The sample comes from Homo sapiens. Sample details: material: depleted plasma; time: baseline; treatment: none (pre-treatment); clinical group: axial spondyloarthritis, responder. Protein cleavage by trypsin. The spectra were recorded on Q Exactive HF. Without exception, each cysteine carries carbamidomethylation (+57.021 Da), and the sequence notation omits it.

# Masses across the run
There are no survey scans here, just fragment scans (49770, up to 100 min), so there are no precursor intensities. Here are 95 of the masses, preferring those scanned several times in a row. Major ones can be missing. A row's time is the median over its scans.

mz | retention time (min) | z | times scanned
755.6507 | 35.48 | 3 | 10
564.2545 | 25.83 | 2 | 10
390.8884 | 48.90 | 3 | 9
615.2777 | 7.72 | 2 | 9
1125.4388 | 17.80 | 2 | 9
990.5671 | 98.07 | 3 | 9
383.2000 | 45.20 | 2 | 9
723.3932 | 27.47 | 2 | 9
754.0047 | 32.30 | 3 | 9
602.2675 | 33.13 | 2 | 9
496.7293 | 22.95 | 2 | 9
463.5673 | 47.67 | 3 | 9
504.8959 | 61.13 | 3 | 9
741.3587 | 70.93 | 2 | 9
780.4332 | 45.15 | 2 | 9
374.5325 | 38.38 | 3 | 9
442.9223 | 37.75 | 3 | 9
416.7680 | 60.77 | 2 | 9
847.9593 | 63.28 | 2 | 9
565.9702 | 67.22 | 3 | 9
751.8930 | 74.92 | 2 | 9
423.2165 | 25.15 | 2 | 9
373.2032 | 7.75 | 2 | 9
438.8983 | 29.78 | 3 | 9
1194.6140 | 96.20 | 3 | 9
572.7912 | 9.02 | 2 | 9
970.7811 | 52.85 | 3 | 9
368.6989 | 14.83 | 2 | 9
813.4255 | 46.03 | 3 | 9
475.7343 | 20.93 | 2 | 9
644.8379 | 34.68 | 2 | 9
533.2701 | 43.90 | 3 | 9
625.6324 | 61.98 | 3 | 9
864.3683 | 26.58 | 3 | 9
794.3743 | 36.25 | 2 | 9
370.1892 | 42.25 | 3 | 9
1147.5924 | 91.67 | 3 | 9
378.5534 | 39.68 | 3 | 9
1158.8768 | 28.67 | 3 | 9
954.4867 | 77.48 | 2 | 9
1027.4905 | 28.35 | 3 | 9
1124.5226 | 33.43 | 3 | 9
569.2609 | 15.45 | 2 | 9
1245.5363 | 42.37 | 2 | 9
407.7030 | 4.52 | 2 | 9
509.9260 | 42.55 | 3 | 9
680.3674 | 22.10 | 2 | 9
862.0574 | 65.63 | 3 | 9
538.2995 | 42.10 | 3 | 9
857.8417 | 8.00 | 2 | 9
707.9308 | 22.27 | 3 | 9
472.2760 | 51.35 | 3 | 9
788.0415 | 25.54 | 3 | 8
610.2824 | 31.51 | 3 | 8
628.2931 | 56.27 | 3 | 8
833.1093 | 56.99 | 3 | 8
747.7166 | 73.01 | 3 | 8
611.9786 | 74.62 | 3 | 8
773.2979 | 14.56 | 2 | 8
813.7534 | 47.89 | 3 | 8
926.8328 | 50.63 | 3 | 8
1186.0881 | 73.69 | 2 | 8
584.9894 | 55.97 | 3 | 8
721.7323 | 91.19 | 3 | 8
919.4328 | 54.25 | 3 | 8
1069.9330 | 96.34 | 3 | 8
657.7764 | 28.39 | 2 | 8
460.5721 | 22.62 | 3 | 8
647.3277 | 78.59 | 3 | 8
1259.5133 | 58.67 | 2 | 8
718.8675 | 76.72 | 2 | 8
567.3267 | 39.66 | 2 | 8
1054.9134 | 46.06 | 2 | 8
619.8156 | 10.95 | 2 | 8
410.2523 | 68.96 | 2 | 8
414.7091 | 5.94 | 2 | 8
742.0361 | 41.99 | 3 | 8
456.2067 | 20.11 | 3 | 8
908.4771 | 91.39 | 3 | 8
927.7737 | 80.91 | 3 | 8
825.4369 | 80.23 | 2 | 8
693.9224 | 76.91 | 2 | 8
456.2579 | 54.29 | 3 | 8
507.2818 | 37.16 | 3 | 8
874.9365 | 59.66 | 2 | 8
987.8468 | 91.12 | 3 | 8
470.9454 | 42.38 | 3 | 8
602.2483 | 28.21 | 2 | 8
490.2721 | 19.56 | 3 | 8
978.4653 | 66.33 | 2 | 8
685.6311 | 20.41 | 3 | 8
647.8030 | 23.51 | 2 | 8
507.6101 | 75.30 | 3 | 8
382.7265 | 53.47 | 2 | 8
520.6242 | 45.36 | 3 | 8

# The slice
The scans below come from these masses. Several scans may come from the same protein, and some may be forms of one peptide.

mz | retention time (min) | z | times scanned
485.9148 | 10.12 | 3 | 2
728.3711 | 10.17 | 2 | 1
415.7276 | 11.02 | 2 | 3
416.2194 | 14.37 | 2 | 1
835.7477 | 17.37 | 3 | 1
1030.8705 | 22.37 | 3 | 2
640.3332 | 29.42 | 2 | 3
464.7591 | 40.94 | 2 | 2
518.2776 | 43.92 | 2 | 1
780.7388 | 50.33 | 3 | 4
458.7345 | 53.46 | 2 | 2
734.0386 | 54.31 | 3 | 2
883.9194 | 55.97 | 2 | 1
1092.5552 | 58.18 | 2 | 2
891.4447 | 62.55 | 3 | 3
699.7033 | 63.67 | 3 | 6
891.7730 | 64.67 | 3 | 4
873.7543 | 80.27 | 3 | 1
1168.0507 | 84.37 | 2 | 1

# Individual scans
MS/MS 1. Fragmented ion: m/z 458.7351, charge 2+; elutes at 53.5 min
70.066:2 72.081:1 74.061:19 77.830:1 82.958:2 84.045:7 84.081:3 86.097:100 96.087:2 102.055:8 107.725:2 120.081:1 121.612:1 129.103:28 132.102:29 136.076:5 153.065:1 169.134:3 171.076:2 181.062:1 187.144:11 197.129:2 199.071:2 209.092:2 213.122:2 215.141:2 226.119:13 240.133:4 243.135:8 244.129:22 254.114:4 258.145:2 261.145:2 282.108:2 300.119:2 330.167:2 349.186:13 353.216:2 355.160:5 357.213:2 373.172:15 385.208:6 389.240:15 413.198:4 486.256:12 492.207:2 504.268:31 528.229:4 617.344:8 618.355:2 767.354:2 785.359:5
Assigned peaks: y1 +L at 132.102; y2 +E at 261.145; y3 +K at 389.240; y4 +D at 504.268; y5 +L at 617.344; b2 +[Gln->pyro-Glu]-QS at 199.071; b3 +T at 300.119; b4 +L at 413.198; b5 +D at 528.229; b7 +KE at 785.359; y2-H2O at 243.135; y4-H2O at 486.256; b2-H2O at 181.062; b3-H2O at 282.108; b7-H2O at 767.354; a1 at 84.045; a2 at 171.076; a4 at 385.208; internal-TL-CO at 187.144; internal-TL-H2O at 197.129; internal-TL at 215.141; internal-KE-H2O at 240.133; internal-DK at 244.129; internal-KE at 258.145; internal-TLD at 330.167; internal-DKE-H2O at 355.160; internal-LDK at 357.213; internal-DKE at 373.172; imm T at 74.061; imm K-NH3 at 84.081; imm L/I at 86.097; imm E at 102.055
Rank 1: [Gln->pyro-Glu]-QSTLDKEL
Posterior probability: 99%
From: C4b-binding protein alpha chain (C4BPA, P04003)

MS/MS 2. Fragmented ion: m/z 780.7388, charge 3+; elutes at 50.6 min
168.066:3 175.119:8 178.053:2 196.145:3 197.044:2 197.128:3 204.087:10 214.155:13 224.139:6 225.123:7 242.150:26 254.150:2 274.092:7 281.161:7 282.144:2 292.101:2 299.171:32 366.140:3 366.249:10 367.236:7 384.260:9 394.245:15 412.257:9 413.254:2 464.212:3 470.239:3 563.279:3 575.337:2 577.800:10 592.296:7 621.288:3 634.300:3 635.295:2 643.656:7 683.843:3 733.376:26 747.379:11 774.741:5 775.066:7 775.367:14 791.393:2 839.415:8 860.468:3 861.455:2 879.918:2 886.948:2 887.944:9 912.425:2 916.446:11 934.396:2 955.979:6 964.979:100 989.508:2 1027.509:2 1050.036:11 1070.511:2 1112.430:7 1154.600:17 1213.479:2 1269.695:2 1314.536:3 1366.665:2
Assigned peaks: y1 +R at 175.119; y4 +PFR at 575.337; y9 at 1154.600; y9 2+ at 577.800; y11 +PD at 1366.665; y11 2+ at 683.843; y14 2+ +PDV at 839.415; y15 2+ +P at 887.944; y16 2+ +G at 916.446; y17 2+ +P at 964.979; y19 2+ +GL at 1050.036; b2 +QL at 242.150; b3 +G at 299.171; b4 +L at 412.257; b15 2+ at 733.376; y17-H2O 2+ at 955.979; b2-H2O at 224.139; b2-NH3 at 225.123; b3-H2O at 281.161; b3-NH3 at 282.144; b4-H2O at 394.245; a2 at 214.155; a4 at 384.260; p-H2O 3+ at 774.741; p-NH3 3+ at 775.066; internal-VP at 197.128; internal-PGPPD at 464.212; internal-PGPPDV at 563.279; internal-PPDVPD at 621.288
Rank 1: QLGLPGPPDVPDHAAYHPFRR
Posterior probability: 99%
From: Inter-alpha-trypsin inhibitor heavy chain H4 (ITIH4, Q14624)

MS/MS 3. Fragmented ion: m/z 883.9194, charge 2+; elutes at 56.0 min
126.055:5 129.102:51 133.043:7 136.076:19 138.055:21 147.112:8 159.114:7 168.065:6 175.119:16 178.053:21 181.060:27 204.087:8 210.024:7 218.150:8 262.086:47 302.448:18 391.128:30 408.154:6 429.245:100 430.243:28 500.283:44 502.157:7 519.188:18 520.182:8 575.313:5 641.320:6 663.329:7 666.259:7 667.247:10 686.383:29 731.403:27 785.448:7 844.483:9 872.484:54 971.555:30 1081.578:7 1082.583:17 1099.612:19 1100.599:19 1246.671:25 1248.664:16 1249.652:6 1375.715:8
Assigned peaks: y1 +K at 147.112; y2 +A at 218.150; y4 +PN at 429.245; y5 +A at 500.283; y7 +SV at 686.383; y8 +V at 785.448; y9 +S at 872.484; y10 +V at 971.555; y11 +Q at 1099.612; y12 +F at 1246.671; y13 +Q[Deamidated] at 1375.715; b2 +NM[Oxidation] at 262.086; b3 +E at 391.128; b5 +Q[Deamidated]F at 667.247; y1-H2O at 129.102; y11-NH3 at 1082.583; b4-H2O at 502.157
Rank 1: NM[Oxidation]EQ[Deamidated]FQVSVSVAPNAK selected as M+1
Posterior probability: 55%
Also possible: NM[Oxidation]EQFQ[Deamidated]VSVSVAPNAK selected as M+1, probability 35%
From: Inter-alpha-trypsin inhibitor heavy chain H4 (ITIH4, Q14624)

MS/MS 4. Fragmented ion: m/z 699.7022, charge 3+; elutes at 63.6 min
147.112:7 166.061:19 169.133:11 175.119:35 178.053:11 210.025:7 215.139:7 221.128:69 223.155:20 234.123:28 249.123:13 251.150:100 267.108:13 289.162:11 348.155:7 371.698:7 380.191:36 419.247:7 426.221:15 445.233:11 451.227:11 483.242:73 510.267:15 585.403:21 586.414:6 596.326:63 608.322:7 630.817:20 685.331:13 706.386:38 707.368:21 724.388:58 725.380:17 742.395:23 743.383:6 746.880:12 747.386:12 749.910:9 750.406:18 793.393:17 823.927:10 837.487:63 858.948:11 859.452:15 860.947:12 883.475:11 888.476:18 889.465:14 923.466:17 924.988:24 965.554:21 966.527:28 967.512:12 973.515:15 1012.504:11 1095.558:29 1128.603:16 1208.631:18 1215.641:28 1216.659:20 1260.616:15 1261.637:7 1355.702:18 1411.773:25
Assigned peaks: y1 +R at 175.119; y2 +N at 289.162; y3 +H at 426.221; y4 +G at 483.242; y5 +L at 596.326; y6 +Q at 724.388; y8 +EL at 966.527; y9 +E at 1095.558; y10 +L at 1208.631; y11 +F at 1355.702; y12 2+ +H at 746.880; y14 2+ +DL at 860.947; y15 2+ +K at 924.988; b2 +TF at 249.123; b6 at 742.395; b6 2+ at 371.698; b7 +F at 889.465; b7 2+ at 445.233; b10 +LEE at 1260.616; b10 2+ at 630.817; y6-NH3 at 707.368; a2 at 221.128; y12 2+ isotope at 747.386
Rank 1: TFKDLHFLEELQLGHNR
Posterior probability: 99%
From: Insulin-like growth factor-binding protein complex acid labile subunit (IGFALS, P35858)
Looks chimeric with: LHEAFSPVSYQHDLALLR (3+, m/z 699.37): b2 at 251.150; b3 at 380.191; b4 at 451.227; b6 at 685.331; y8 at 965.554; y12 at 1411.773

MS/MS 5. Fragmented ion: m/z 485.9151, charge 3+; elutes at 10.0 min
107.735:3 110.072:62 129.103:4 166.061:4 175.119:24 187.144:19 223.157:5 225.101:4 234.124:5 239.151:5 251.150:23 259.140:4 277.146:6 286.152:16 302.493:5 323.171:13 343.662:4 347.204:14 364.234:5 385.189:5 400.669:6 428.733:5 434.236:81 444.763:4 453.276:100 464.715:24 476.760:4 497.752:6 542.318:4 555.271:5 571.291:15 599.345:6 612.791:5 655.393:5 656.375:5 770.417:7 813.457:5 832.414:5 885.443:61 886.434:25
Assigned peaks: y1 +R at 175.119; y3 +AT at 347.204; y4 +S at 434.236; y5 +H at 571.291; y5 2+ at 286.152; y6 2+ +D at 343.662; b5 at 599.345; b6 +G at 656.375; b7 +N at 770.417; b8 +D at 885.443; b10 2+ +HS at 555.271; y2-NH3 at 259.140; y5-H2O 2+ at 277.146; y11-NH3 2+ at 612.791; a2 at 187.144; imm H at 110.072
Rank 1: TLRVQ[Deamidated]GNDHSATR
Posterior probability: 85%
Also possible: TLRVQGN[Deamidated]DHSATR, probability 10%
From: Inter-alpha-trypsin inhibitor heavy chain H4 (ITIH4, Q14624)

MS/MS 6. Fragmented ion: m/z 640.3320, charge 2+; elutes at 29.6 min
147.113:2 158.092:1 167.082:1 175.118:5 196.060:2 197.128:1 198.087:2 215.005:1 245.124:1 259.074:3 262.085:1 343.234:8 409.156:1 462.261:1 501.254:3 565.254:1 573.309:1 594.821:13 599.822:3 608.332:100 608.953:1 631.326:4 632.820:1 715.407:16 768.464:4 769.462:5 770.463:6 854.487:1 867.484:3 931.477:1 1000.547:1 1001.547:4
Assigned peaks: y1 +R at 175.118; y4 +LSS at 462.261; y7 +PGV at 715.407; b2 +M[Oxidation]N at 262.085; b3 +F at 409.156; b4 +R at 565.254; b8 at 931.477; y1-NH3 at 158.092; y2-NH3 at 245.124; y8-NH3 at 854.487; y9-NH3 at 1001.547; b2-CH4SO at 198.087; b4-CH4SO at 501.254; b8-CH4SO at 867.484; p-CH4SO 2+ at 608.332; p-H2O 2+ at 631.326
Rank 1: M[Oxidation]NFRPGVLSSR
Posterior probability: 99%
From: Inter-alpha-trypsin inhibitor heavy chain H4 (ITIH4, Q14624)

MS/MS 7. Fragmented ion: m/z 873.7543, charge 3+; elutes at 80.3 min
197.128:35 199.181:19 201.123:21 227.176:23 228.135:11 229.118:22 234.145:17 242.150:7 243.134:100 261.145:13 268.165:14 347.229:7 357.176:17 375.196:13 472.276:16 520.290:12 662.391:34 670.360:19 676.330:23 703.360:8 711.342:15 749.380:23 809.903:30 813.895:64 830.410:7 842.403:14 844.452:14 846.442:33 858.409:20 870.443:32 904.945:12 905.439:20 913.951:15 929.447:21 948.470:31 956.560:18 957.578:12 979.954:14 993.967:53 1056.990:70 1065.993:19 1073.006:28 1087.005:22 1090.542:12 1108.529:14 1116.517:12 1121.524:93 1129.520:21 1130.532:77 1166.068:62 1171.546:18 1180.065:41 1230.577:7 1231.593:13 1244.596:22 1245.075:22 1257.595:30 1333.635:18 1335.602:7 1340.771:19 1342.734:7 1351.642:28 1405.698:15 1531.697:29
Assigned peaks: y2 +EL at 261.145; b5 at 670.360; b8 +YQE at 1090.542; b10 +GP at 1244.596; b13 2+ +PGV at 749.380; b14 2+ +E at 813.895; b15 2+ +I at 870.443; b16 2+ +S at 913.951; b17 2+ +C at 993.967; b18 2+ +W at 1087.005; b19 2+ +S at 1130.532; b20 2+ +V at 1180.065; y2-H2O at 243.134; b9-H2O at 1129.520; b16-H2O 2+ at 904.945; b16-NH3 2+ at 905.439; b19-H2O 2+ at 1121.524; b20-NH3 2+ at 1171.546; internal-IS at 201.123; internal-LD at 229.118
Rank 1: ERRLDYQEGPPGVEISCWSVEL
Posterior probability: 99%
From: Inter-alpha-trypsin inhibitor heavy chain H4 (ITIH4, Q14624)

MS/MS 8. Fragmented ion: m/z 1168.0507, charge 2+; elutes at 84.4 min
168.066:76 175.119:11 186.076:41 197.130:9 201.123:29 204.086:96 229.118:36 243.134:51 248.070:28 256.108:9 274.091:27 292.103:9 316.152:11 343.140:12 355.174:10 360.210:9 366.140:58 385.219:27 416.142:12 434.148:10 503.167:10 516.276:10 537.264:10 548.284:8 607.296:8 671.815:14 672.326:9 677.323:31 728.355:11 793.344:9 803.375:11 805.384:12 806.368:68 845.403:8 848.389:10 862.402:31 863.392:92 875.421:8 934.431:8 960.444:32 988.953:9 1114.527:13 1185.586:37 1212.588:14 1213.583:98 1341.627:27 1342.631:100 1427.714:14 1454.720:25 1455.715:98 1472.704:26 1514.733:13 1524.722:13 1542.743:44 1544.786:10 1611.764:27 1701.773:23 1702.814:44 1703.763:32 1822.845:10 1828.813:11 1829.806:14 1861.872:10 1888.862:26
Compared with scan 7, the neutral mass is about 284.15 Da lighter. Shifted by that mass, divided by the ion's charge: that scan's b8 to 806.368 (b6 here), b10 to 960.444 (b8 here), b13 2+ to 607.296 (b11 2+ here), b14 2+ to 671.815 (b12 2+ here), b15 2+ to 728.355 (b13 2+ here).
Assigned peaks: y3 +VEL at 360.210; y6 +CWS at 793.344; y13 at 1472.704; b3 +RLD at 385.219; b4 +Y at 548.284; b5 +Q[Deamidated] at 677.323; b6 +E at 806.368; b7 +G at 863.392; b8 +P at 960.444; b10 +PG at 1114.527; b11 +V at 1213.583; b11 2+ at 607.296; b12 +E at 1342.631; b12 2+ at 671.815; b13 +I at 1455.715; b13 2+ at 728.355; b14 +S at 1542.743; b16 +CW at 1888.862; y2-H2O at 243.134; y13-H2O at 1454.720; b14-H2O at 1524.722; a11 at 1185.586; a13 at 1427.714; internal-IS at 201.123; internal-LD at 229.118; internal-SC at 248.070; internal-SVE at 316.152; internal-SCW-H2O at 416.142; internal-SCW at 434.148
Rank 1: RLDYQ[Deamidated]EGPPGVEISCWSVEL
Posterior probability: 99%
From: Inter-alpha-trypsin inhibitor heavy chain H4 (ITIH4, Q14624)

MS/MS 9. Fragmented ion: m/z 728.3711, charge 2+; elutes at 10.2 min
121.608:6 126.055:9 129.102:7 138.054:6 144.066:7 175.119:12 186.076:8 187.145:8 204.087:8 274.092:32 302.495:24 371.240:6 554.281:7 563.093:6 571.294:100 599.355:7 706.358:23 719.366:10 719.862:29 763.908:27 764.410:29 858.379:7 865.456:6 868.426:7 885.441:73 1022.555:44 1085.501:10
The same neutral mass as scan 5, in a different charge state and at about the same time. The peaks in common include scan 5's b5, b8, y1 and y5.
Assigned peaks: y1 +R at 175.119; y5 at 571.294; y10 at 1085.501; b3 +TLR at 371.240; b5 +VQ[Deamidated] at 599.355; b8 +GND at 885.441; a2 at 187.145; p-H2O 2+ at 719.366
Rank 1: TLRVQ[Deamidated]GNDHSATR
Posterior probability: 60%
Also possible: TLRVQGN[Deamidated]DHSATR, probability 10%
From: Inter-alpha-trypsin inhibitor heavy chain H4 (ITIH4, Q14624), if the peptide is right

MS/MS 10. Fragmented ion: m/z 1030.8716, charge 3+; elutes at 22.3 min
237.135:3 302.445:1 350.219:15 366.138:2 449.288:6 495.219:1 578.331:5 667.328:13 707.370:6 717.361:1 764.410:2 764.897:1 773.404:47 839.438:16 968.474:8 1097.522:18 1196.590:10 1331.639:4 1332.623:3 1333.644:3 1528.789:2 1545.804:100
Assigned peaks: none made
Rank 1: none found

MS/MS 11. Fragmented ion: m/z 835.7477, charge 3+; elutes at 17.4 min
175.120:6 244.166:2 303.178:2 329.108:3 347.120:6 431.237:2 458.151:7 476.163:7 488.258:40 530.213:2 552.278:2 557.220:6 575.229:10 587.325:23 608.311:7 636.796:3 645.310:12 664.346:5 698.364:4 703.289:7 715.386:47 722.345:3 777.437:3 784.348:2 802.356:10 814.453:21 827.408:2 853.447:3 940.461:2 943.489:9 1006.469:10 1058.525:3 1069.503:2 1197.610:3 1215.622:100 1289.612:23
Assigned peaks: y1 +R at 175.120; y2 +Q at 303.178; y3 +Q at 431.237; y7 at 943.489; y16-NH3 2+ at 1058.525; b10-NH3 at 1289.612; b10-NH3 2+ at 645.310
Rank 1: DKEHQQQQRQQQQQQQQQR
Posterior probability: 30%

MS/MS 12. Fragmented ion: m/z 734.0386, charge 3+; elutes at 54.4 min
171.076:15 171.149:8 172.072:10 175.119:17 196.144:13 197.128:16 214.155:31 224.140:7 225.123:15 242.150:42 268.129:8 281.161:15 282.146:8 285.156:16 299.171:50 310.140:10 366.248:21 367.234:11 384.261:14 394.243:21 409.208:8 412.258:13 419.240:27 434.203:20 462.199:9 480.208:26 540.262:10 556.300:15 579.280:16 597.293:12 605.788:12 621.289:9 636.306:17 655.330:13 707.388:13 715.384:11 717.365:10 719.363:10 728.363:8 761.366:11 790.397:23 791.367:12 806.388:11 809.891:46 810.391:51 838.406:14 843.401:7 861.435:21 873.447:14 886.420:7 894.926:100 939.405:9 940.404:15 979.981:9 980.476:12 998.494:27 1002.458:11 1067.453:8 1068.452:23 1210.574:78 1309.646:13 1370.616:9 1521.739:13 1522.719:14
Compared with scan 2, the neutral mass is about 140.10 Da lighter. The peaks in common include that scan's b2, b3, b4 and y1. Shifted by that mass, divided by the ion's charge: that scan's y17 2+ to 894.926 (y16 2+ here), y19 2+ to 979.981 (y18 2+ here).
Assigned peaks: y1 +R at 175.119; y3 +PF at 419.240; y4 +H at 556.300; y5 +Y at 719.363; y6 +A at 790.397; y7 +A at 861.435; y8 +H at 998.494; y10 +PD at 1210.574; y10 2+ at 605.788; y11 +V at 1309.646; y11 2+ at 655.330; y13 +PD at 1521.739; y13 2+ at 761.366; y14 2+ +P at 809.891; y15 2+ +G at 838.406; y16 2+ +P[Oxidation] at 894.926; y18 2+ +GL at 979.981; b2 +QL at 242.150; b3 +G at 299.171; b4 +L at 412.258; y16-NH3 2+ at 886.420; b2-H2O at 224.140; b2-NH3 at 225.123; b3-H2O at 281.161; b3-NH3 at 282.146; b4-H2O at 394.243; b9-H2O at 873.447; a2 at 214.155; a4 at 384.261; p-NH3 3+ at 728.363; internal-P[Oxidation]G at 171.076; internal-VP at 197.128; internal-P[Oxidation]GP at 268.129; internal-PPD at 310.140; internal-PPDV at 409.208; internal-P[Oxidation]GPPD at 480.208; internal-P[Oxidation]GPPDV at 579.280; internal-PPDVPD at 621.289; y14 2+ isotope at 810.391; y18 2+ isotope at 980.476
Rank 1: QLGLP[Oxidation]GPPDVPDHAAYHPFR
Posterior probability: 90%
From: Inter-alpha-trypsin inhibitor heavy chain H4 (ITIH4, Q14624)

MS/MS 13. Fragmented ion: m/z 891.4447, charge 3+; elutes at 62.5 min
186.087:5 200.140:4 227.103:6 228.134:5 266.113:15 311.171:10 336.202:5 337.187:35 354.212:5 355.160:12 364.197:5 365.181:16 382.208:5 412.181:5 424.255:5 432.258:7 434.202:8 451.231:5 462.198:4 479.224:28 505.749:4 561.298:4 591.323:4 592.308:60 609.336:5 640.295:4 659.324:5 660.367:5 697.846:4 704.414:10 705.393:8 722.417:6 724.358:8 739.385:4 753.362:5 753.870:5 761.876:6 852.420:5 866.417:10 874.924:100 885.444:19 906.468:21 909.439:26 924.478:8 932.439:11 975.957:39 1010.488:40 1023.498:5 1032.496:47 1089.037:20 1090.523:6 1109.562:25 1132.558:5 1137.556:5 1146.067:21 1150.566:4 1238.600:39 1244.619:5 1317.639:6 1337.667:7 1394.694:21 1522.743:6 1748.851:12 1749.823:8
Assigned peaks: y3 +REK at 432.258; y4 +E at 561.298; y5 +Y at 724.358; y6 +Q at 852.420; y7 +G at 909.439; y8 +T at 1010.488; y8 2+ at 505.749; y9 +V at 1109.562; y10 +E at 1238.600; y11 +V at 1337.667; y12 +G at 1394.694; y12 2+ at 697.846; y13 +Q at 1522.743; y13 2+ at 761.876; y15 +PE at 1748.851; y15 2+ at 874.924; y16 2+ +D at 932.439; y17 2+ +S at 975.957; y18 2+ +L at 1032.496; y19 2+ +L at 1089.037; y20 2+ +N at 1146.067; b2 +QG at 186.087; b4 +PV at 382.208; b6 +NL at 609.336; b7 +L at 722.417; b9 +SD at 924.478; b11 +PE at 1150.566; y13-NH3 2+ at 753.362; y15-NH3 2+ at 866.417; y18-H2O 2+ at 1023.498; y20-NH3 2+ at 1137.556; b3-NH3 at 266.113; b4-H2O at 364.197; b4-NH3 at 365.181; b5-NH3 at 479.224; b6-H2O at 591.323; b6-NH3 at 592.308; b7-H2O at 704.414; b7-NH3 at 705.393; b9-H2O at 906.468; b11-H2O at 1132.558; b13-H2O at 1317.639; a4 at 354.212; p-H2O 3+ at 885.444; internal-NL-CO at 200.140; internal-PE at 227.103; internal-NL at 228.134; internal-PVN at 311.171; internal-PEQ at 355.160; internal-PEQG at 412.181; internal-PVNL at 424.255; internal-PEQGVE at 640.295; y13-NH3 2+ isotope at 753.870
Rank 1: QGPVNLLSDPEQGVEVTGQYEREK
Posterior probability: 99%
From: Inter-alpha-trypsin inhibitor heavy chain H4 (ITIH4, Q14624)

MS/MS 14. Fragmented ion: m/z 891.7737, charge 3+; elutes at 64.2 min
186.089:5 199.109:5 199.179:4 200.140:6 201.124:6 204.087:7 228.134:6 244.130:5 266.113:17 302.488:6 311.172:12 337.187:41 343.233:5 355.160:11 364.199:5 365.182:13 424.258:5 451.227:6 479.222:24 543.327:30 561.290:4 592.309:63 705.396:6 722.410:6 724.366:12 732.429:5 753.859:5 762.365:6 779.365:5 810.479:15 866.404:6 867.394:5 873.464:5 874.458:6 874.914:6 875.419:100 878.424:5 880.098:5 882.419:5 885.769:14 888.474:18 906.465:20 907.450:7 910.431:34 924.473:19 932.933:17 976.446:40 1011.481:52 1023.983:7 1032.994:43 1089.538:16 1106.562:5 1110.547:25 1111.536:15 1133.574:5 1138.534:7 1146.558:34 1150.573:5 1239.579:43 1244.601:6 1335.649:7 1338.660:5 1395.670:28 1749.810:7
Compared with scan 13, the neutral mass is about 0.99 Da heavier. Shared peaks include that scan's b2, b7, b9, b11, y4 and y5. Moved by the same mass: scan 13's y7 to 910.431, y8 to 1011.481, y9 to 1110.547, y10 to 1239.579, y11 to 1338.660.
Assigned peaks: y4 at 561.290; y5 +Y at 724.366; y7 +GQ[Deamidated] at 910.431; y8 +T at 1011.481; y9 +V at 1110.547; y10 +E at 1239.579; y11 +V at 1338.660; y12 +G at 1395.670; y13 2+ +Q at 762.365; y15 +PE at 1749.810; y15 2+ at 875.419; y16 2+ +D at 932.933; y17 2+ +S at 976.446; y18 2+ +L at 1032.994; y19 2+ +L at 1089.538; y20 2+ +N at 1146.558; y22 2+ +PV at 1244.601; b2 +QG at 186.089; b7 at 722.410; b9 +SD at 924.473; b11 +PE at 1150.573; b13 +QG at 1335.649; y13-NH3 2+ at 753.859; y15-H2O 2+ at 866.404; y18-H2O 2+ at 1023.983; b3-NH3 at 266.113; b4-H2O at 364.199; b4-NH3 at 365.182; b5-NH3 at 479.222; b6-NH3 at 592.309; b7-NH3 at 705.396; b9-H2O at 906.465; b9-NH3 at 907.450; p-H2O 3+ at 885.769; internal-NL-CO at 200.140; internal-LS at 201.124; internal-NL at 228.134; internal-PVN at 311.172; internal-PEQ at 355.160; internal-PVNL at 424.258
Rank 1: QGPVNLLSDPEQGVEVTGQ[Deamidated]YEREK
Posterior probability: 95%
From: Inter-alpha-trypsin inhibitor heavy chain H4 (ITIH4, Q14624)

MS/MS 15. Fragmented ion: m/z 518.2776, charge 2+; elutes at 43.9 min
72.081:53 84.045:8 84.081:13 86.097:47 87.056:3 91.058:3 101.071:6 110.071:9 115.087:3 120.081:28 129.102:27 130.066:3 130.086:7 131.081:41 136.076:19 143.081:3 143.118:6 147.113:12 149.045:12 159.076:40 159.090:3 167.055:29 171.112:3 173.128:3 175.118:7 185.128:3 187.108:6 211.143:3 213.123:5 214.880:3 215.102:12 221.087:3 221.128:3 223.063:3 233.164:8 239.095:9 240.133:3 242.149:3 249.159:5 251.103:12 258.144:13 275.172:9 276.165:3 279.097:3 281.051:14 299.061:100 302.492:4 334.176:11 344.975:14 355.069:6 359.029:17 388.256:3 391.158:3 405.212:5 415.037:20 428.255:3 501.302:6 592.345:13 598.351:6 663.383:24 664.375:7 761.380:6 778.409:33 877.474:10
Assigned peaks: y1 +K at 147.113; y2 +Q at 275.172; y3 +L at 388.256; y5 +GF at 592.345; y6 +A at 663.383; y7 +D at 778.409; y8 +V at 877.474; b2 +SA at 159.076; b3 +V at 258.144; b8 at 761.380; y1-H2O at 129.102; y1-NH3 at 130.086; b3-H2O at 240.133; a2 at 131.081; internal-AV-CO at 143.118; internal-AV at 171.112; internal-VD-CO at 187.108; internal-VD at 215.102; internal-LQ at 242.149; internal-DAGF at 391.158; imm V at 72.081; imm Q-NH3 at 84.045; imm K-NH3 at 84.081; imm L/I at 86.097; imm Q at 101.071; imm F at 120.081
Rank 1: SAVDAGFLQK
Posterior probability: 99%
From: Dopamine beta-hydroxylase (DBH, P09172)

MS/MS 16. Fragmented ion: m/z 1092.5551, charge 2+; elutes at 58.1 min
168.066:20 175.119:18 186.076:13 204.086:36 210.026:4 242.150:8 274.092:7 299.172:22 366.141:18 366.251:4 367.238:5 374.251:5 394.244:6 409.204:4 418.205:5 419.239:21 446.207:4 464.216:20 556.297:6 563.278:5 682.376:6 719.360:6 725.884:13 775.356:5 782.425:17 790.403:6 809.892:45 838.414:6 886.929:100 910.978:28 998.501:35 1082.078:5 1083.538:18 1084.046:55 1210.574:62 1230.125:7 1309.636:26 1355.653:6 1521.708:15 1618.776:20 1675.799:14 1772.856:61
Relative to scan 12, this peptide measures about 16.00 Da lighter. Recurring here: scan 12's y5, y6, y8, y10, y11, y13, y14 2+ and y15 2+. Shifted by that mass, divided by the ion's charge: that scan's y16 2+ to 886.929.
Assigned peaks: y1 +R at 175.119; y3 +PF at 419.239; y4 +H at 556.297; y5 +Y at 719.360; y6 +A at 790.403; y8 +HA at 998.501; y10 +PD at 1210.574; y11 +V at 1309.636; y13 +PD at 1521.708; y14 +P at 1618.776; y14 2+ at 809.892; y15 +G at 1675.799; y15 2+ at 838.414; y16 +P at 1772.856; y16 2+ at 886.929; b2 +QL at 242.150; b3 +G at 299.172; b4-H2O at 394.244; p-H2O 2+ at 1083.538; p-NH3 2+ at 1084.046; internal-PGPPD at 464.216
Rank 1: QLGLPGPPDVPDHAAYHPFR
Posterior probability: 99%
From: Inter-alpha-trypsin inhibitor heavy chain H4 (ITIH4, Q14624)

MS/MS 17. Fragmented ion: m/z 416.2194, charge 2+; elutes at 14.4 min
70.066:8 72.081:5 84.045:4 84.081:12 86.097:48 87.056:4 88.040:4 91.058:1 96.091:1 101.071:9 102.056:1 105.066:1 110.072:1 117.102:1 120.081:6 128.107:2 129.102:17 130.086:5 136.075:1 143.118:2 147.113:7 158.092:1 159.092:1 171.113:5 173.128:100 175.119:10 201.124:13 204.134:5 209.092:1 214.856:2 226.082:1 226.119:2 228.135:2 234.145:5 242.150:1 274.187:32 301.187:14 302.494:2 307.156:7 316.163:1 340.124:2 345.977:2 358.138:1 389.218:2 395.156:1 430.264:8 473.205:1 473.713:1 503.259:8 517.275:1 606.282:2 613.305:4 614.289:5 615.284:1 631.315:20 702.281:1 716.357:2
Assigned peaks: y1 +R at 175.119; y2 +V at 274.187; y3 +N[Deamidated] at 389.218; y4 +N at 503.259; y5 +Q at 631.315; y5 2+ at 316.163; b2 +SI at 201.124; y1-NH3 at 158.092; y5-NH3 at 614.289; a2 at 173.128; a3 at 301.187; internal-IQ at 242.150; internal-QNN[Deamidated] at 358.138; imm V at 72.081; imm Q-NH3 at 84.045; imm L/I at 86.097; imm N at 87.056; imm Q at 101.071
Rank 1: SIQNN[Deamidated]VR
Posterior probability: 95%
From: Inter-alpha-trypsin inhibitor heavy chain H4 (ITIH4, Q14624)

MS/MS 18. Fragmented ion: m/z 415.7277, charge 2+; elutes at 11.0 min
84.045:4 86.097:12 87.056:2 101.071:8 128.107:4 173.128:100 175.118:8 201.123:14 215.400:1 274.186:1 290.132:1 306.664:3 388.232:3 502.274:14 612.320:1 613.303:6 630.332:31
Relative to scan 17, this peptide measures about 0.98 Da lighter. The peaks in common include scan 17's b2, y1 and y2. Moved by the same mass: scan 17's y3 to 388.232, y4 to 502.274, y5 to 630.332.
Assigned peaks: y1 +R at 175.118; y2 +V at 274.186; y3 +N at 388.232; y4 +N at 502.274; y5 +Q at 630.332; b2 +SI at 201.123; y5-NH3 at 613.303; a2 at 173.128; imm Q-NH3 at 84.045; imm L/I at 86.097; imm N at 87.056; imm Q at 101.071
Rank 1: SIQNNVR
Posterior probability: 99%
From: Inter-alpha-trypsin inhibitor heavy chain H4 (ITIH4, Q14624)

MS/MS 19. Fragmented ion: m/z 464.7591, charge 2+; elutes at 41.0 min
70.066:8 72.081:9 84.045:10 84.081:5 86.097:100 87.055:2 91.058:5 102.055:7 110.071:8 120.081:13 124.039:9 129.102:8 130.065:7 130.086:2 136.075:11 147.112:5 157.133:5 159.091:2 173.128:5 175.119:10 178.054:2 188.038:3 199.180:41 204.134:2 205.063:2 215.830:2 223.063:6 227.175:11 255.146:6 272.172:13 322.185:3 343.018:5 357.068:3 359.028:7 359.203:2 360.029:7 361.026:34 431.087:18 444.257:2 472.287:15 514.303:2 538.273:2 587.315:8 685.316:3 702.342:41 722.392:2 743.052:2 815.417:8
Assigned peaks: y1 +R at 175.119; y2 +P at 272.172; y3 +S at 359.203; y4 +L at 472.287; y5 +D at 587.315; y6 +D at 702.342; y7 +L at 815.417; b2 +IL at 227.175; y2-NH3 at 255.146; y6-NH3 at 685.316; a2 at 199.180; imm P at 70.066; imm L/I at 86.097
Rank 1: ILDDLSPR
Posterior probability: 99%
From: Inter-alpha-trypsin inhibitor heavy chain H4 (ITIH4, Q14624)

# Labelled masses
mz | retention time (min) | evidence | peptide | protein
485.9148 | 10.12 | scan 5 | TLRVQ[Deamidated]GNDHSATR (site uncertain) | ITIH4
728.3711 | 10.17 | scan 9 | TLRVQ[Deamidated]GNDHSATR (uncertain) | ITIH4, if the peptide is right
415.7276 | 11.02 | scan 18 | SIQNNVR | ITIH4
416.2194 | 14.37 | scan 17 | SIQNN[Deamidated]VR | ITIH4
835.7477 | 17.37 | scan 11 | DKEHQQQQRQQQQQQQQQR (only a guess) | -
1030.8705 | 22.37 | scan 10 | unlabelled | -
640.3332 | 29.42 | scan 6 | M[Oxidation]NFRPGVLSSR | ITIH4
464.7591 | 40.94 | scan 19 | ILDDLSPR | ITIH4
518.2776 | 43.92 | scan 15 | SAVDAGFLQK | DBH
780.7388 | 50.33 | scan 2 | QLGLPGPPDVPDHAAYHPFRR | ITIH4
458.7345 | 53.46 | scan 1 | [Gln->pyro-Glu]-QSTLDKEL | C4BPA
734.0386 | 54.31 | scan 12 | QLGLP[Oxidation]GPPDVPDHAAYHPFR | ITIH4
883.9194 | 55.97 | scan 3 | NM[Oxidation]EQ[Deamidated]FQVSVSVAPNAK selected as M+1 (uncertain) | ITIH4
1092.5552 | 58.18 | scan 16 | QLGLPGPPDVPDHAAYHPFR | ITIH4
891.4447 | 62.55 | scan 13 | QGPVNLLSDPEQGVEVTGQYEREK | ITIH4
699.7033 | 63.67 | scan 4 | TFKDLHFLEELQLGHNR | IGFALS
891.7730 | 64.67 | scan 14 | QGPVNLLSDPEQGVEVTGQ[Deamidated]YEREK | ITIH4
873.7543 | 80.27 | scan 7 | ERRLDYQEGPPGVEISCWSVEL | ITIH4
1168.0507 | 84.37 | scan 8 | RLDYQ[Deamidated]EGPPGVEISCWSVEL | ITIH4

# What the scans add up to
- Scans 2, 3, 5, 6, 7, 8, 12, 13, 14, 16, 17, 18 and 19: 10 peptides of Inter-alpha-trypsin inhibitor heavy chain H4 (ITIH4, Q14624). These scans cover residues 124-139, 300-307, 397-403, 658-689, 754-777 and 896-930 of its 930 residues. Scan 9 may belong here too.